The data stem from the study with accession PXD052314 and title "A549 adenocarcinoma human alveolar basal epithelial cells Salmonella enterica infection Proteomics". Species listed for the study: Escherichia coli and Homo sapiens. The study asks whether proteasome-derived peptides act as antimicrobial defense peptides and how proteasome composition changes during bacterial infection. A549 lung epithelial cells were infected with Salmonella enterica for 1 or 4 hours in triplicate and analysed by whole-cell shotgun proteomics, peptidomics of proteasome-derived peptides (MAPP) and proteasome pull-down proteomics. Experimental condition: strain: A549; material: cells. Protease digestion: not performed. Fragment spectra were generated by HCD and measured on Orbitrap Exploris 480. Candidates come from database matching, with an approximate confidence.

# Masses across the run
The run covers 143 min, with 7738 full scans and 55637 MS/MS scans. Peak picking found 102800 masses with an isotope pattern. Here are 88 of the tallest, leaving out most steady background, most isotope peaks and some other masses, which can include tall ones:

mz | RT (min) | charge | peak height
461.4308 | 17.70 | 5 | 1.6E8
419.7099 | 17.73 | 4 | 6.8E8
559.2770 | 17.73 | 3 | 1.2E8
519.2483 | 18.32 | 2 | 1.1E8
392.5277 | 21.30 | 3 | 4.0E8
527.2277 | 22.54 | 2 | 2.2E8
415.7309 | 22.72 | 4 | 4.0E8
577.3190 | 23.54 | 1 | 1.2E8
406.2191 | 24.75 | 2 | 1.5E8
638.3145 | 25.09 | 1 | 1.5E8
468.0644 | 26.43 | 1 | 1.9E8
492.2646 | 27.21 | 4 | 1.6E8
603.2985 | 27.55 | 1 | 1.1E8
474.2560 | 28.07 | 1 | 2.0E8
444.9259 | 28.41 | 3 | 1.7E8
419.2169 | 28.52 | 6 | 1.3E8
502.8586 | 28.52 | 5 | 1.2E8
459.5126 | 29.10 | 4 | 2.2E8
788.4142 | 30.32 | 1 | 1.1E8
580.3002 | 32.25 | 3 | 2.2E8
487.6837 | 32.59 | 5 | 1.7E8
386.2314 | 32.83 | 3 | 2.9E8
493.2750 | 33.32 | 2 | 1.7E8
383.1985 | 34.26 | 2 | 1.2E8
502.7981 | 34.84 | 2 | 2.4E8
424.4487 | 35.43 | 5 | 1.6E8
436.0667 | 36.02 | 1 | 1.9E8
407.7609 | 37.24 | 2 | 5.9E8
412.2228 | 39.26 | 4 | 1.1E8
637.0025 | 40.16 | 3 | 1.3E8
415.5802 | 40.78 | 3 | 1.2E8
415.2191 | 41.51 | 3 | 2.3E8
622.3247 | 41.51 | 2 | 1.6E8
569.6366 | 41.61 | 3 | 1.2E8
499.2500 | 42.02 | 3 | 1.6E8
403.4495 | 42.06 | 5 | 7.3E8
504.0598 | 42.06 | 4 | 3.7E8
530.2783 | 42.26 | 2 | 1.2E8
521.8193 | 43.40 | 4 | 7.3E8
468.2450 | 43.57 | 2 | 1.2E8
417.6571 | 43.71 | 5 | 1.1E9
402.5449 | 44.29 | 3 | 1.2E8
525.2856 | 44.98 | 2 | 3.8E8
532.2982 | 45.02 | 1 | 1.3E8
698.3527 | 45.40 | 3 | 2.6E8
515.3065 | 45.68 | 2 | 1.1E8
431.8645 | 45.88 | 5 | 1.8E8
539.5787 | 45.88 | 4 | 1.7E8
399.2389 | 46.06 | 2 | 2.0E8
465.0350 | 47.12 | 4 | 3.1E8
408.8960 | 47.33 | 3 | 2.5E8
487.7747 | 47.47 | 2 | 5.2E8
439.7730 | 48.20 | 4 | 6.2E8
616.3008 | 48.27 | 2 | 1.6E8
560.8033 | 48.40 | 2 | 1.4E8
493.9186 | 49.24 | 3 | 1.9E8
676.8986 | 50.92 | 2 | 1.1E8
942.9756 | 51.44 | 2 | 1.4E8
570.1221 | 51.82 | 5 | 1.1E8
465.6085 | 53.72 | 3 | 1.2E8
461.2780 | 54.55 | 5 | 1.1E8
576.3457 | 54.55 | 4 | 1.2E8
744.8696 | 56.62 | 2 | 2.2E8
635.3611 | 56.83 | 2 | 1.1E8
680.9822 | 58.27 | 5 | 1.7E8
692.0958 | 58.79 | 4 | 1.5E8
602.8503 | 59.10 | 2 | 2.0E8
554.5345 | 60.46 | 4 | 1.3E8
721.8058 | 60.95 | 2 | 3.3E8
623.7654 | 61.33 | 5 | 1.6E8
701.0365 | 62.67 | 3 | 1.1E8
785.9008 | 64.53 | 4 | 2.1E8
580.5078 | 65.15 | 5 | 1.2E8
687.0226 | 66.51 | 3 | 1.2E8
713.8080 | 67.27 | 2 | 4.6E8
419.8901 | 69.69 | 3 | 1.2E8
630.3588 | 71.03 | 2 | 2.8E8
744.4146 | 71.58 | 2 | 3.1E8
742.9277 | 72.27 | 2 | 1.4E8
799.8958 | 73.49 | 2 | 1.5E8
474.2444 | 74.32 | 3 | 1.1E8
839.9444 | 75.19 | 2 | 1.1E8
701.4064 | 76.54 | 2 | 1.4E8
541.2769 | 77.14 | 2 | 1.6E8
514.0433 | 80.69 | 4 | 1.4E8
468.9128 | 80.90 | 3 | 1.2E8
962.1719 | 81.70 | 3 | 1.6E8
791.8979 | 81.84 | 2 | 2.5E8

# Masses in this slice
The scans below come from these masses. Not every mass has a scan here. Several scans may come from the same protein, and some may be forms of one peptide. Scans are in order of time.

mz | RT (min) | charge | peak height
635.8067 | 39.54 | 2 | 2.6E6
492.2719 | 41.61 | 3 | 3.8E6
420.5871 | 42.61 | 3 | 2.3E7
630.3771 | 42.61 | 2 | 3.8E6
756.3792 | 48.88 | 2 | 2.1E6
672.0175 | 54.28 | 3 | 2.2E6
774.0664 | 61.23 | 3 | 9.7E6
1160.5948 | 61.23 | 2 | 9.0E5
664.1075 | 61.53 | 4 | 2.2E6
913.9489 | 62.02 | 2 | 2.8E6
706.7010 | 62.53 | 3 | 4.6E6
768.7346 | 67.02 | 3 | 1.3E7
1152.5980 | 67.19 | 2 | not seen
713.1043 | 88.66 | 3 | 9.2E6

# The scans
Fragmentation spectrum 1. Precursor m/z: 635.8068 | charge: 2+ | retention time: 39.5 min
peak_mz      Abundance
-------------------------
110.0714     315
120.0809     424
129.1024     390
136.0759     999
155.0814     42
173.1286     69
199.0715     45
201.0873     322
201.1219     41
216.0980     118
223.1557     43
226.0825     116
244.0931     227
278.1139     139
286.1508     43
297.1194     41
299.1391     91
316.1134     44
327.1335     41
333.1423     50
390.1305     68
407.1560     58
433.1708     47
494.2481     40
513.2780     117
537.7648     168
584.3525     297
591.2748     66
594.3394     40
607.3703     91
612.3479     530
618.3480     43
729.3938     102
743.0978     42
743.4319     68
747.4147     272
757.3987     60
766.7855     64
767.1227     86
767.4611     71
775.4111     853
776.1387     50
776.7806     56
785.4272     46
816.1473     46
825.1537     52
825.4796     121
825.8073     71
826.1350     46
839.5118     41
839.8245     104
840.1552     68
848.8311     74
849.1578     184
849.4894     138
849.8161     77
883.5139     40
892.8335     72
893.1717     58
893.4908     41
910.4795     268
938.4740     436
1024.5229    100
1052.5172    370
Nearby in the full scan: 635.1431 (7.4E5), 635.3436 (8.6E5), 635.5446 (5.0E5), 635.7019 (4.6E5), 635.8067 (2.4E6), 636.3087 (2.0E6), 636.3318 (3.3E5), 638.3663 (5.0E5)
Fragment annotation:
* 333.1423 = y3
* 286.1508 = b2
* 513.2780 = b4
* 612.3479 = b5
* 775.4111 = b6
* 938.4740 = b7
* 1052.5172 = b8
* 201.0873 = y2-H2O
* 316.1134 = y3-NH3
* 594.3394 = b5-H2O
* 757.3987 = b6-H2O
* 584.3525 = a5
* 747.4147 = a6
* 910.4795 = a7
* 1024.5229 = a8
* 216.0980 = internal NE-CO
* 226.0825 = internal NE-H2O
* 244.0931 = internal NE
* 278.1139 = internal YN
* 299.1391 = internal YY-CO
* 327.1335 = internal YY
* 407.1560 = internal YNE
* 136.0759 = immonium Y
Top hit: ERINVYYNEA, probability 99%
Source protein: Tubulin beta-4B chain (TUBB4B, P68371) (or a close relative)

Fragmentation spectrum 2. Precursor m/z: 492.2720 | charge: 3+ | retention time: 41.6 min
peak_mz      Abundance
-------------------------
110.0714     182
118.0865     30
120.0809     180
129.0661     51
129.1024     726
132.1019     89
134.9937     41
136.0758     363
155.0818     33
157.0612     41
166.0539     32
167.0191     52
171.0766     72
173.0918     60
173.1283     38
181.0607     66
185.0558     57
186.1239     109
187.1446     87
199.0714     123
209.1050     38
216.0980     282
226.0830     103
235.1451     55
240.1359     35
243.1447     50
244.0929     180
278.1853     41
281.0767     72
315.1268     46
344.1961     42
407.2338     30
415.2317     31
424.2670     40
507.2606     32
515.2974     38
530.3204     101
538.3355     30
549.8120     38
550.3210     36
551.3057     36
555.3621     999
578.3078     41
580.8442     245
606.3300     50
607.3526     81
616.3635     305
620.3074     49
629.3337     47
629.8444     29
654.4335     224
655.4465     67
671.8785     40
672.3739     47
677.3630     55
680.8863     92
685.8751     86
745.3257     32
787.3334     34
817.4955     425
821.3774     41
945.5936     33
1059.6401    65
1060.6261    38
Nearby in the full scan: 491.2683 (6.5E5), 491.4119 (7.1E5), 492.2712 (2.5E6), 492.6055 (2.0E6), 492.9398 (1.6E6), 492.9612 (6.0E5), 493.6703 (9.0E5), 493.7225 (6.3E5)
Fragment annotation:
* 132.1019 = y1
* 555.3621 = y5
* 278.1853 = y5 2+
* 654.4335 = y6
* 817.4955 = y7
* 945.5936 = y8
* 1059.6401 = y10
* 530.3204 = y10 2+
* 580.8442 = y11 2+
* 616.3635 = y12 2+
* 680.8863 = y13 2+
* 244.0929 = b2
* 315.1268 = b3
* 821.3774 = b8
* 538.3355 = y5-NH3
* 607.3526 = y12-H2O 2+
* 671.8785 = y13-H2O 2+
* 672.3739 = y13-NH3 2+
* 226.0830 = b2-H2O
* 578.3078 = b11-H2O 2+
* 216.0980 = a2
* 155.0818 = internal AT-H2O
* 173.0918 = internal AT
* 186.1239 = internal GK
* 243.1447 = internal GGK
* 344.1961 = internal TGGK
* 424.2670 = internal VPRA
* 136.0758 = immonium Y
Top hit: NEATGGKYVPRAVL, probability 99%
Source protein: Tubulin beta-4B chain (TUBB4B, P68371)

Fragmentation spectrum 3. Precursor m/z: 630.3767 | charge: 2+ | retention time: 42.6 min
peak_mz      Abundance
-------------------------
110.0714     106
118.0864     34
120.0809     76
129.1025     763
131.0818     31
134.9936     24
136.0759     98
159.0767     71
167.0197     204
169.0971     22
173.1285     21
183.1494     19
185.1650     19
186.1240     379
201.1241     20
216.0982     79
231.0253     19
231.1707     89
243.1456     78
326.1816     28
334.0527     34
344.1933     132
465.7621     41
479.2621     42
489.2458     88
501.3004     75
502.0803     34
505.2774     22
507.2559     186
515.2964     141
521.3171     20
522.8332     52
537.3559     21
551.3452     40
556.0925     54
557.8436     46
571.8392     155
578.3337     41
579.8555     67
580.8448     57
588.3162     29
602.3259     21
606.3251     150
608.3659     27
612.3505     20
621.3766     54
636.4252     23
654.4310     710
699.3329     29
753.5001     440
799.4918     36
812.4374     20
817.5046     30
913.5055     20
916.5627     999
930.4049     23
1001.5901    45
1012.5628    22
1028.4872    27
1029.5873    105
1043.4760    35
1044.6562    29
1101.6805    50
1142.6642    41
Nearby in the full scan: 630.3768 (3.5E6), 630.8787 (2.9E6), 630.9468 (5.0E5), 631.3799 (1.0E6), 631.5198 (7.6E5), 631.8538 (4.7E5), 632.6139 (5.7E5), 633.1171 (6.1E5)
Fragment annotation:
* 118.0864 = y1
* 231.1707 = y2
* 654.4310 = y6
* 753.5001 = y7
* 916.5627 = y8
* 1044.6562 = y9
* 522.8332 = y9 2+
* 1101.6805 = y10
* 551.3452 = y10 2+
* 579.8555 = y11 2+
* 159.0767 = b2
* 216.0982 = b3
* 344.1933 = b4
* 507.2559 = b5
* 606.3251 = b6
* 465.7621 = b9 2+
* 1029.5873 = b10
* 515.2964 = b10 2+
* 1142.6642 = b11
* 571.8392 = b11 2+
* 326.1816 = b4-H2O
* 489.2458 = b5-H2O
* 588.3162 = b6-H2O
* 1012.5628 = b10-NH3
* 131.0818 = a2
* 479.2621 = a5
* 578.3337 = a6
* 1001.5901 = a10
* 621.3766 = precursor-H2O 2+
* 186.1240 = internal GK
* 243.1456 = internal GGK
* 136.0759 = immonium Y
Top hit: TGGKYVPRAVLV, probability 99%
Source protein: Tubulin beta-4B chain (TUBB4B, P68371)

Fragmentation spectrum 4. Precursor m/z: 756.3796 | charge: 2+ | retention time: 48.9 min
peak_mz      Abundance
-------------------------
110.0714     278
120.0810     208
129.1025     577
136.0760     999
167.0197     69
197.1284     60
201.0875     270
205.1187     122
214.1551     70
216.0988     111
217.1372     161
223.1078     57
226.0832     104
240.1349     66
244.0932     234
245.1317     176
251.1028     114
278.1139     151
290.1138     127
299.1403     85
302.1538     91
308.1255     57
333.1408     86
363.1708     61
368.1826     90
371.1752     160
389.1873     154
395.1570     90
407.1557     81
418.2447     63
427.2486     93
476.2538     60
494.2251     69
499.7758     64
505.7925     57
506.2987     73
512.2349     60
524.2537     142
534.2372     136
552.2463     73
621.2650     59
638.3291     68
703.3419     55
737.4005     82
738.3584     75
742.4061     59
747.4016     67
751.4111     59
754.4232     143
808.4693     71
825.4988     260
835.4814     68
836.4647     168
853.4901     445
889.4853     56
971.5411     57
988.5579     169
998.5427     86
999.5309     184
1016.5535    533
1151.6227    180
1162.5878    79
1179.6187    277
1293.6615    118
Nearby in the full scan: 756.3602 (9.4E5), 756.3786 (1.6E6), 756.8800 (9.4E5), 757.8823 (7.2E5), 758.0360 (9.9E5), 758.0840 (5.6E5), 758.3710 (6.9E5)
Compared with scan 1, this peptide measures about 241.15 Da heavier. Recurring here: that scan's y3. Shifted by that mass: that scan's b4 to 754.4232 (b6 here), b5 to 853.4901 (b7 here), b6 to 1016.5535 (b8 here), b7 to 1179.6187 (b9 here), b8 to 1293.6615 (b10 here).
Fragment annotation:
* 333.1408 = y3
* 754.4232 = b6
* 853.4901 = b7
* 427.2486 = b7 2+
* 1016.5535 = b8
* 1179.6187 = b9
* 1293.6615 = b10
* 201.0875 = y2-H2O
* 737.4005 = b6-NH3
* 835.4814 = b7-H2O
* 836.4647 = b7-NH3
* 418.2447 = b7-H2O 2+
* 998.5427 = b8-H2O
* 999.5309 = b8-NH3
* 499.7758 = b8-H2O 2+
* 1162.5878 = b9-NH3
* 638.3291 = b10-H2O 2+
* 703.3419 = b11-NH3 2+
* 214.1551 = a2
* 825.4988 = a7
* 988.5579 = a8
* 1151.6227 = a9
* 216.0988 = internal NE-CO
* 226.0832 = internal NE-H2O
* 244.0932 = internal NE
* 278.1139 = internal YN
* 407.1557 = internal YNE
* 136.0760 = immonium Y
Top hit: QLERINVYYNEA, probability 90%
Source protein: Tubulin beta-4B chain (TUBB4B, P68371) (or a close relative)

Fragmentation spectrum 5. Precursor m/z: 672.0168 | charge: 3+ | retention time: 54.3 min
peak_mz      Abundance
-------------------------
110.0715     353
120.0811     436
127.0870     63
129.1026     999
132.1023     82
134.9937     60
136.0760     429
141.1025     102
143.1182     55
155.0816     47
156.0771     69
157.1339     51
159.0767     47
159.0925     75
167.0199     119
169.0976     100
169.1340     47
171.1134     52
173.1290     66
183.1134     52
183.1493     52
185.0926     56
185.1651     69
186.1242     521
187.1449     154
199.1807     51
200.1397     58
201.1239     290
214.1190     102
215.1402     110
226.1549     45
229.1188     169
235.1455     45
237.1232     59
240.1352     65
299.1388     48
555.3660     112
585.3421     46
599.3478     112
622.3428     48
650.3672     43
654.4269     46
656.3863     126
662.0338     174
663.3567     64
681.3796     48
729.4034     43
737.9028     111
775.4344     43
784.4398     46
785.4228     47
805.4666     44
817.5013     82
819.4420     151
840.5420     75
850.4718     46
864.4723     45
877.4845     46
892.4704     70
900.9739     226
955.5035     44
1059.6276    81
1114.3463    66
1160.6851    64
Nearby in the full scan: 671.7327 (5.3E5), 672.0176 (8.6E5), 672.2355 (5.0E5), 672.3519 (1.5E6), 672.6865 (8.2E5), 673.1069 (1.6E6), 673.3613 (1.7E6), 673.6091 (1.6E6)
Compared with scan 2, the neutral mass is about 539.23 Da heavier. The peaks in common include scan 2's y1, y5, y6, y7 and y10.
Fragment annotation:
* 132.1023 = y1
* 555.3660 = y5
* 654.4269 = y6
* 817.5013 = y7
* 1059.6276 = y10
* 1160.6851 = y11
* 737.9028 = y14 2+
* 819.4420 = y15 2+
* 900.9739 = y16 2+
* 214.1190 = b2
* 729.4034 = y14-NH3 2+
* 892.4704 = y16-NH3 2+
* 186.1242 = a2
* 136.0760 = immonium Y
Top hit: NVYYNEATGGKYVPRAVL, probability 99%
Source protein: Tubulin beta-4B chain (TUBB4B, P68371)

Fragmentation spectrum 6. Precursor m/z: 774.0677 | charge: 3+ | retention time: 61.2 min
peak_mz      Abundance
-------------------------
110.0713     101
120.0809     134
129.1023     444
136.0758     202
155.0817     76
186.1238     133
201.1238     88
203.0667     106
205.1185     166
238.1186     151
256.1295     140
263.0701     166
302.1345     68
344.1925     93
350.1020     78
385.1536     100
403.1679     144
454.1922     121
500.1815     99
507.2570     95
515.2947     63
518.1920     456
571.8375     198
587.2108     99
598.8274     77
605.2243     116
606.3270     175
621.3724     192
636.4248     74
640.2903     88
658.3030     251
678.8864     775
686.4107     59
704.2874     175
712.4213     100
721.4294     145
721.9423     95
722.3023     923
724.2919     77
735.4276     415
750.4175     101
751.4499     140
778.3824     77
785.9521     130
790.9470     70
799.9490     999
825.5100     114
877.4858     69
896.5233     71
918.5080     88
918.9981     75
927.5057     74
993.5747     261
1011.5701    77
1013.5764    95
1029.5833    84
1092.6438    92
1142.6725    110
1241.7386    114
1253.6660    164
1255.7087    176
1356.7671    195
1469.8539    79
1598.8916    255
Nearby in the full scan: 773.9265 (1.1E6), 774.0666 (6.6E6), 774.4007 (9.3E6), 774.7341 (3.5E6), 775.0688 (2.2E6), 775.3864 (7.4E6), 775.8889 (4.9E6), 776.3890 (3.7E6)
Against scan 3, this peptide measures about 1060.44 Da heavier. Recurring here: that scan's b4, b5, b6, b10, b10 2+, b11 and b11 2+.
Fragment annotation:
* 205.1185 = y2
* 722.3023 = y7
* 344.1925 = b4
* 507.2570 = b5
* 606.3270 = b6
* 1029.5833 = b10
* 515.2947 = b10 2+
* 1142.6725 = b11
* 571.8375 = b11 2+
* 1241.7386 = b12
* 621.3724 = b12 2+
* 1356.7671 = b13
* 678.8864 = b13 2+
* 1469.8539 = b14
* 735.4276 = b14 2+
* 1598.8916 = b15
* 799.9490 = b15 2+
* 927.5057 = b18 2+
* 302.1345 = y3-H2O
* 658.3030 = y7-CH4SO
* 704.2874 = y7-H2O
* 1011.5701 = b10-H2O
* 790.9470 = b15-H2O 2+
* 918.5080 = b18-H2O 2+
* 918.9981 = b18-NH3 2+
* 155.0817 = internal PG
* 186.1238 = internal GK
* 203.0667 = internal DS
* 238.1186 = internal PGT-H2O
* 256.1295 = internal PGT
* 263.0701 = internal M(+15.99)D
* 350.1020 = internal M(+15.99)DS
* 403.1679 = internal PGTM(+15.99)
* 518.1920 = internal PGTM(+15.99)D
* 605.2243 = internal PGTM(+15.99)DS
* 136.0758 = immonium Y
Top hit: TGGKYVPRAVLVDLEPGTM(+15.99)DSV, probability 99%
Source protein: Tubulin beta-4B chain (TUBB4B, P68371)

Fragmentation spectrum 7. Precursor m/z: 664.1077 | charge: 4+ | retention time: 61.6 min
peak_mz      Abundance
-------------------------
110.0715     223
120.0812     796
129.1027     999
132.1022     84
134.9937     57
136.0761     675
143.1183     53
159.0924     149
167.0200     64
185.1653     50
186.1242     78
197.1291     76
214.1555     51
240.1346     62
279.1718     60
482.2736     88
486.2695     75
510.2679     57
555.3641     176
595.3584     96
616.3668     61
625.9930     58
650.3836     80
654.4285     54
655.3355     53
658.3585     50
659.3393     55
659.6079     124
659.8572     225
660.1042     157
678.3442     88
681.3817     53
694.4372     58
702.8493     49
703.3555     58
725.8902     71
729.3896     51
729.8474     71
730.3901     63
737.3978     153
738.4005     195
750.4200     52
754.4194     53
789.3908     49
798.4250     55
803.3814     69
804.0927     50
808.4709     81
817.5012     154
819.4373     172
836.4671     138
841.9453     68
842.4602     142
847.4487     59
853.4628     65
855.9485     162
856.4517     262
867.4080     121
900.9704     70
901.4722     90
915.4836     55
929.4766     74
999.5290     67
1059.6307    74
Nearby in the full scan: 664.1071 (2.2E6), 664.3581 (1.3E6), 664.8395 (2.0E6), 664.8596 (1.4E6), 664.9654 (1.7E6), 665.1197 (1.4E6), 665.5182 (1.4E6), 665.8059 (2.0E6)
Relative to scan 5, this peptide measures about 639.37 Da heavier. Shared peaks include scan 5's y1, y5, y6, y7, y10, y15 2+ and y16 2+.
Fragment annotation:
* 132.1022 = y1
* 555.3641 = y5
* 654.4285 = y6
* 817.5012 = y7
* 1059.6307 = y10
* 616.3668 = y12 2+
* 819.4373 = y15 2+
* 900.9704 = y16 2+
* 842.4602 = y22 3+
* 754.4194 = b6
* 729.3896 = y14-NH3 2+
* 510.2679 = b4-NH3
* 737.3978 = b6-NH3
* 836.4671 = b7-NH3
* 999.5290 = b8-NH3
* 702.8493 = b11-H2O 2+
* 789.3908 = b13-NH3 2+
* 214.1555 = a2
* 659.6079 = precursor-H2O 4+
* 659.8572 = precursor-NH3 4+
* 136.0761 = immonium Y
* 660.1042 = precursor-NH3 4+ M+1
* 703.3555 = b11-H2O 2+ M+1
* 901.4722 = y16 2+ M+1
Top hit: QLERINVYYNEATGGKYVPRAVL, probability 90%
Source protein: Tubulin beta-4B chain (TUBB4B, P68371)

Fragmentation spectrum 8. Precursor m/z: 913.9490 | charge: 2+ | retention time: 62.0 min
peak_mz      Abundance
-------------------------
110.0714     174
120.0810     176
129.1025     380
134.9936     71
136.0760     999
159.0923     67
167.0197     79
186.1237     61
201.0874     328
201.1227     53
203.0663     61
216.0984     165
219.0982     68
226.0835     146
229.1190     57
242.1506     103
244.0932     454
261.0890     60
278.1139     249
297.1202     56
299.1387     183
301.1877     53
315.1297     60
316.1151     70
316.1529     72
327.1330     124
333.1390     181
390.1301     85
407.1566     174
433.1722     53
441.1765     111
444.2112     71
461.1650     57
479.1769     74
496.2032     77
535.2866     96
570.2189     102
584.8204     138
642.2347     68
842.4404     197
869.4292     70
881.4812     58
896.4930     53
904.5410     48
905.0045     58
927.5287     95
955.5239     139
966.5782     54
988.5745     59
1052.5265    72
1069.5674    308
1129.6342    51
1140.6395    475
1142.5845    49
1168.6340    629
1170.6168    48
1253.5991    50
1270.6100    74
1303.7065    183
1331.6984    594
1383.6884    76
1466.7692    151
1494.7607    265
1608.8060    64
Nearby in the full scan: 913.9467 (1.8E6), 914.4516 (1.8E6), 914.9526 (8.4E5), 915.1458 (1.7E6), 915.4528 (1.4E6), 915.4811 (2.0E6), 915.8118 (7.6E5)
Against scan 4, this peptide measures about 315.14 Da heavier. Recurring here: scan 4's y3. Shifted by that mass, divided by the ion's charge: scan 4's b6 to 1069.5674 (b9 here), b7 to 1168.6340 (b10 here), b7 2+ to 584.8204 (b10 2+ here), b8 to 1331.6984 (b11 here), b9 to 1494.7607 (b12 here).
Fragment annotation:
* 219.0982 = y2
* 333.1390 = y3
* 496.2032 = y4
* 1270.6100 = y10
* 1383.6884 = y11
* 203.0663 = b2
* 316.1529 = b3
* 444.2112 = b4
* 842.4404 = b7
* 955.5239 = b8
* 1069.5674 = b9
* 535.2866 = b9 2+
* 1168.6340 = b10
* 584.8204 = b10 2+
* 1331.6984 = b11
* 1494.7607 = b12
* 1608.8060 = b13
* 869.4292 = b14 2+
* 201.0874 = y2-H2O
* 315.1297 = y3-H2O
* 316.1151 = y3-NH3
* 479.1769 = y4-NH3
* 927.5287 = a8
* 1140.6395 = a10
* 1303.7065 = a11
* 1466.7692 = a12
* 201.1227 = internal DL-CO
* 216.0984 = internal NE-CO
* 226.0835 = internal NE-H2O
* 229.1190 = internal DL
* 242.1506 = internal LQ
* 244.0932 = internal NE
* 278.1139 = internal YN
* 299.1387 = internal YY-CO
* 327.1330 = internal YY
* 407.1566 = internal YNE
* 441.1765 = internal YYN
* 570.2189 = internal YYNE
* 136.0760 = immonium Y
Top hit: SDLQLERINVYYNEA, probability 99%
Source protein: Tubulin beta-4B chain (TUBB4B, P68371) (or a close relative)

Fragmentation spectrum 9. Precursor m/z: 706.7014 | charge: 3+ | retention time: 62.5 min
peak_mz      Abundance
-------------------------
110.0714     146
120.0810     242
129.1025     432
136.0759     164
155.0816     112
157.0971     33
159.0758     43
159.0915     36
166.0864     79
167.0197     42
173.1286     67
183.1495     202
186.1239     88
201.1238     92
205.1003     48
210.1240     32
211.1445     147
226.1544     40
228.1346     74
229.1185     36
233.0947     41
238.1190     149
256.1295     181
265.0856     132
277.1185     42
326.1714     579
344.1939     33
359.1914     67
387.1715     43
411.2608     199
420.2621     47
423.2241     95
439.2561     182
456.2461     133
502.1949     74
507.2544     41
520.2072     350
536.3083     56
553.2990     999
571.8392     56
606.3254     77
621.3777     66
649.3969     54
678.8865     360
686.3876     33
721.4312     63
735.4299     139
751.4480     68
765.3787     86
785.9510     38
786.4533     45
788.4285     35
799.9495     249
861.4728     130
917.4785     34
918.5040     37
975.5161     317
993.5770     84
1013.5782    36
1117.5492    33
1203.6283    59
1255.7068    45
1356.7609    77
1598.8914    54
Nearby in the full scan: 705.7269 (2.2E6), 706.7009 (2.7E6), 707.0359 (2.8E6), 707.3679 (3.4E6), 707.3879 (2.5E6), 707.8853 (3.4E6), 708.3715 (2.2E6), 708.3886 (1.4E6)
Against scan 3, this peptide measures about 858.34 Da heavier. Recurring here: that scan's b2, b4, b5, b6 and b11 2+.
Fragment annotation:
* 265.0856 = y2
* 520.2072 = y5
* 159.0758 = b2
* 344.1939 = b4
* 507.2544 = b5
* 606.3254 = b6
* 571.8392 = b11 2+
* 621.3777 = b12 2+
* 1356.7609 = b13
* 678.8865 = b13 2+
* 735.4299 = b14 2+
* 1598.8914 = b15
* 799.9495 = b15 2+
* 502.1949 = y5-H2O
* 918.5040 = b18-H2O 2+
* 238.1190 = internal PGT-H2O
* 256.1295 = internal PGT
* 387.1715 = internal PGTM
* 136.0759 = immonium Y
Top hit: TGGKYVPRAVLVDLEPGTMD, probability 99%
Source protein: Tubulin beta-4B chain (TUBB4B, P68371)
Another precursor seems to contribute: PLDIPIPDPPPKD/2 at m/z 707.38, with b2 211.1445, b3 326.1714, y3 359.1914, b4 439.2561, y4 456.2461, b5 536.3083, y5 553.2990, b6 649.3969, y7 765.3787, b8 861.4728, y9 975.5161, y11 1203.6283

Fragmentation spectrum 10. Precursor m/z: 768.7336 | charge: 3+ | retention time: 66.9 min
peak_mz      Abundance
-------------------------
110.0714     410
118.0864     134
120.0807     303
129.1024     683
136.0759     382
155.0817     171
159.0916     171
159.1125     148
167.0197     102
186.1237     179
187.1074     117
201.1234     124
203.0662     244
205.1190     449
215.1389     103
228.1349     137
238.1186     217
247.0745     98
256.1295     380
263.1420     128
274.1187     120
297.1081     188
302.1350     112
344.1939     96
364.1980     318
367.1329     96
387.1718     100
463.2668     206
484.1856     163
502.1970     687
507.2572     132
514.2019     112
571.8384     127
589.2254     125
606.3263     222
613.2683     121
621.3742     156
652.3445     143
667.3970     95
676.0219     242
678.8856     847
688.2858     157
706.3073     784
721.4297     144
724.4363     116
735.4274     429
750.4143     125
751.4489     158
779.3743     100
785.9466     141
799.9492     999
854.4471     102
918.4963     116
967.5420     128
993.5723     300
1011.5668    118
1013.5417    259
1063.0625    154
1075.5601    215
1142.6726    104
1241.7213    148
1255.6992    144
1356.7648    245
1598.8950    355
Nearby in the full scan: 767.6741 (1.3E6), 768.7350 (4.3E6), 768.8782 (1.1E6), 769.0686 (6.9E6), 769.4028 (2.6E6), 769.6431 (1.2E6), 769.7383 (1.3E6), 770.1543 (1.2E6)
Compared with scan 6, this peptide measures about 16.00 Da lighter. Recurring here: that scan's b11 2+, b12 2+, b13, b13 2+, b14 2+, b15, b15 2+ and y2. Moved by the same mass: scan 6's y7 to 706.3073.
Fragment annotation:
* 118.0864 = y1
* 205.1190 = y2
* 706.3073 = y7
* 344.1939 = b4
* 507.2572 = b5
* 606.3263 = b6
* 1142.6726 = b11
* 571.8384 = b11 2+
* 621.3742 = b12 2+
* 1356.7648 = b13
* 678.8856 = b13 2+
* 735.4274 = b14 2+
* 1598.8950 = b15
* 799.9492 = b15 2+
* 187.1074 = y2-H2O
* 302.1350 = y3-H2O
* 1011.5668 = b10-H2O
* 918.4963 = b18-H2O 2+
* 155.0817 = internal PG
* 186.1237 = internal GK
* 203.0662 = internal DS
* 238.1186 = internal PGT-H2O
* 247.0745 = internal MD
* 256.1295 = internal PGT
* 387.1718 = internal PGTM
* 502.1970 = internal PGTMD
* 589.2254 = internal PGTMDS
* 136.0759 = immonium Y
Top hit: TGGKYVPRAVLVDLEPGTMDSV, probability 90%
Source protein: Tubulin beta-4B chain (TUBB4B, P68371)

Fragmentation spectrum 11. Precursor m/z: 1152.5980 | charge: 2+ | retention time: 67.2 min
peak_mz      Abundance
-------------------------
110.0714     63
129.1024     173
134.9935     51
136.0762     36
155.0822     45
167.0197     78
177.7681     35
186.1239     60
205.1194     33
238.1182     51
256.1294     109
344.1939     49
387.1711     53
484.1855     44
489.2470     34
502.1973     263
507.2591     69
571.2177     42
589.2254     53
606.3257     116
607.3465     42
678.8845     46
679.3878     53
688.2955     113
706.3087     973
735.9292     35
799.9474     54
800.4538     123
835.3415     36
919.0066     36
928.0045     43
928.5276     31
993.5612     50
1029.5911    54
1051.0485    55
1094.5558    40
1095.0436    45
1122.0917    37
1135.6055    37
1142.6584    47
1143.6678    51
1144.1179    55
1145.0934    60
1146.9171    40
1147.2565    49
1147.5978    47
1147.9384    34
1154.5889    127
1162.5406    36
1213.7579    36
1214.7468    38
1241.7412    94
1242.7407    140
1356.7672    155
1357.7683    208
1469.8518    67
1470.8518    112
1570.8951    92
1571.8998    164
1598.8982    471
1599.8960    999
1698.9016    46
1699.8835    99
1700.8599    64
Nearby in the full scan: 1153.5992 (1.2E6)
Same neutral mass as scan 10, in a different charge state and at about the same time. The peaks in common include scan 10's b6, b11, b13, b13 2+, b15, b15 2+, y2 and y7.
Fragment annotation:
* 205.1194 = y2
* 706.3087 = y7
* 835.3415 = y8
* 1162.5406 = y11
* 1698.9016 = y16
* 344.1939 = b4
* 507.2591 = b5
* 606.3257 = b6
* 1029.5911 = b10
* 1142.6584 = b11
* 1241.7412 = b12
* 1356.7672 = b13
* 678.8845 = b13 2+
* 1469.8518 = b14
* 1598.8982 = b15
* 799.9474 = b15 2+
* 688.2955 = y7-H2O
* 489.2470 = b5-H2O
* 919.0066 = b18-NH3 2+
* 1570.8951 = a15
* 238.1182 = internal PGT-H2O
* 256.1294 = internal PGT
* 387.1711 = internal PGTM
* 502.1973 = internal PGTMD
* 136.0762 = immonium Y
* 679.3878 = b13 2+ M+1
* 1143.6678 = b11 M+1
* 1242.7407 = b12 M+1
* 1357.7683 = b13 M+1
* 1470.8518 = b14 M+1
* 1571.8998 = a15 M+1
Top hit: TGGKYVPRAVLVDLEPGTMDSV, probability 90%
Source protein: Tubulin beta-4B chain (TUBB4B, P68371)

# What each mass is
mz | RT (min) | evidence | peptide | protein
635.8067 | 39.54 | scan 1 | ERINVYYNEA | TUBB4B (or a close relative)
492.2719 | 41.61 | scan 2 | NEATGGKYVPRAVL | TUBB4B
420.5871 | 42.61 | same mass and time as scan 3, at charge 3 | TGGKYVPRAVLV | TUBB4B
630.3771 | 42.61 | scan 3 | TGGKYVPRAVLV | TUBB4B
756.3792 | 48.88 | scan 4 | QLERINVYYNEA | TUBB4B (or a close relative)
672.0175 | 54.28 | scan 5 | NVYYNEATGGKYVPRAVL | TUBB4B
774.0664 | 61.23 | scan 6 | TGGKYVPRAVLVDLEPGTM(+15.99)DSV | TUBB4B
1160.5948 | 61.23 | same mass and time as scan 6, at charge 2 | TGGKYVPRAVLVDLEPGTM(+15.99)DSV | TUBB4B
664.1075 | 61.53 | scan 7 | QLERINVYYNEATGGKYVPRAVL | TUBB4B
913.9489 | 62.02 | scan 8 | SDLQLERINVYYNEA | TUBB4B (or a close relative)
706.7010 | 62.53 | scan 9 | TGGKYVPRAVLVDLEPGTMD | TUBB4B
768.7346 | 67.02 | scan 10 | TGGKYVPRAVLVDLEPGTMDSV | TUBB4B
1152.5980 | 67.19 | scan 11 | TGGKYVPRAVLVDLEPGTMDSV | TUBB4B
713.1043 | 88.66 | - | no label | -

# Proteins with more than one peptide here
- Scans 1, 2, 3, 4, 5, 6, 7, 8, 9, 10 and 11: 9 peptides of Tubulin beta-4B chain (TUBB4B, P68371). These scans cover residues 40-76 of its 445 residues. 3 of the peptides could also come from a close relative.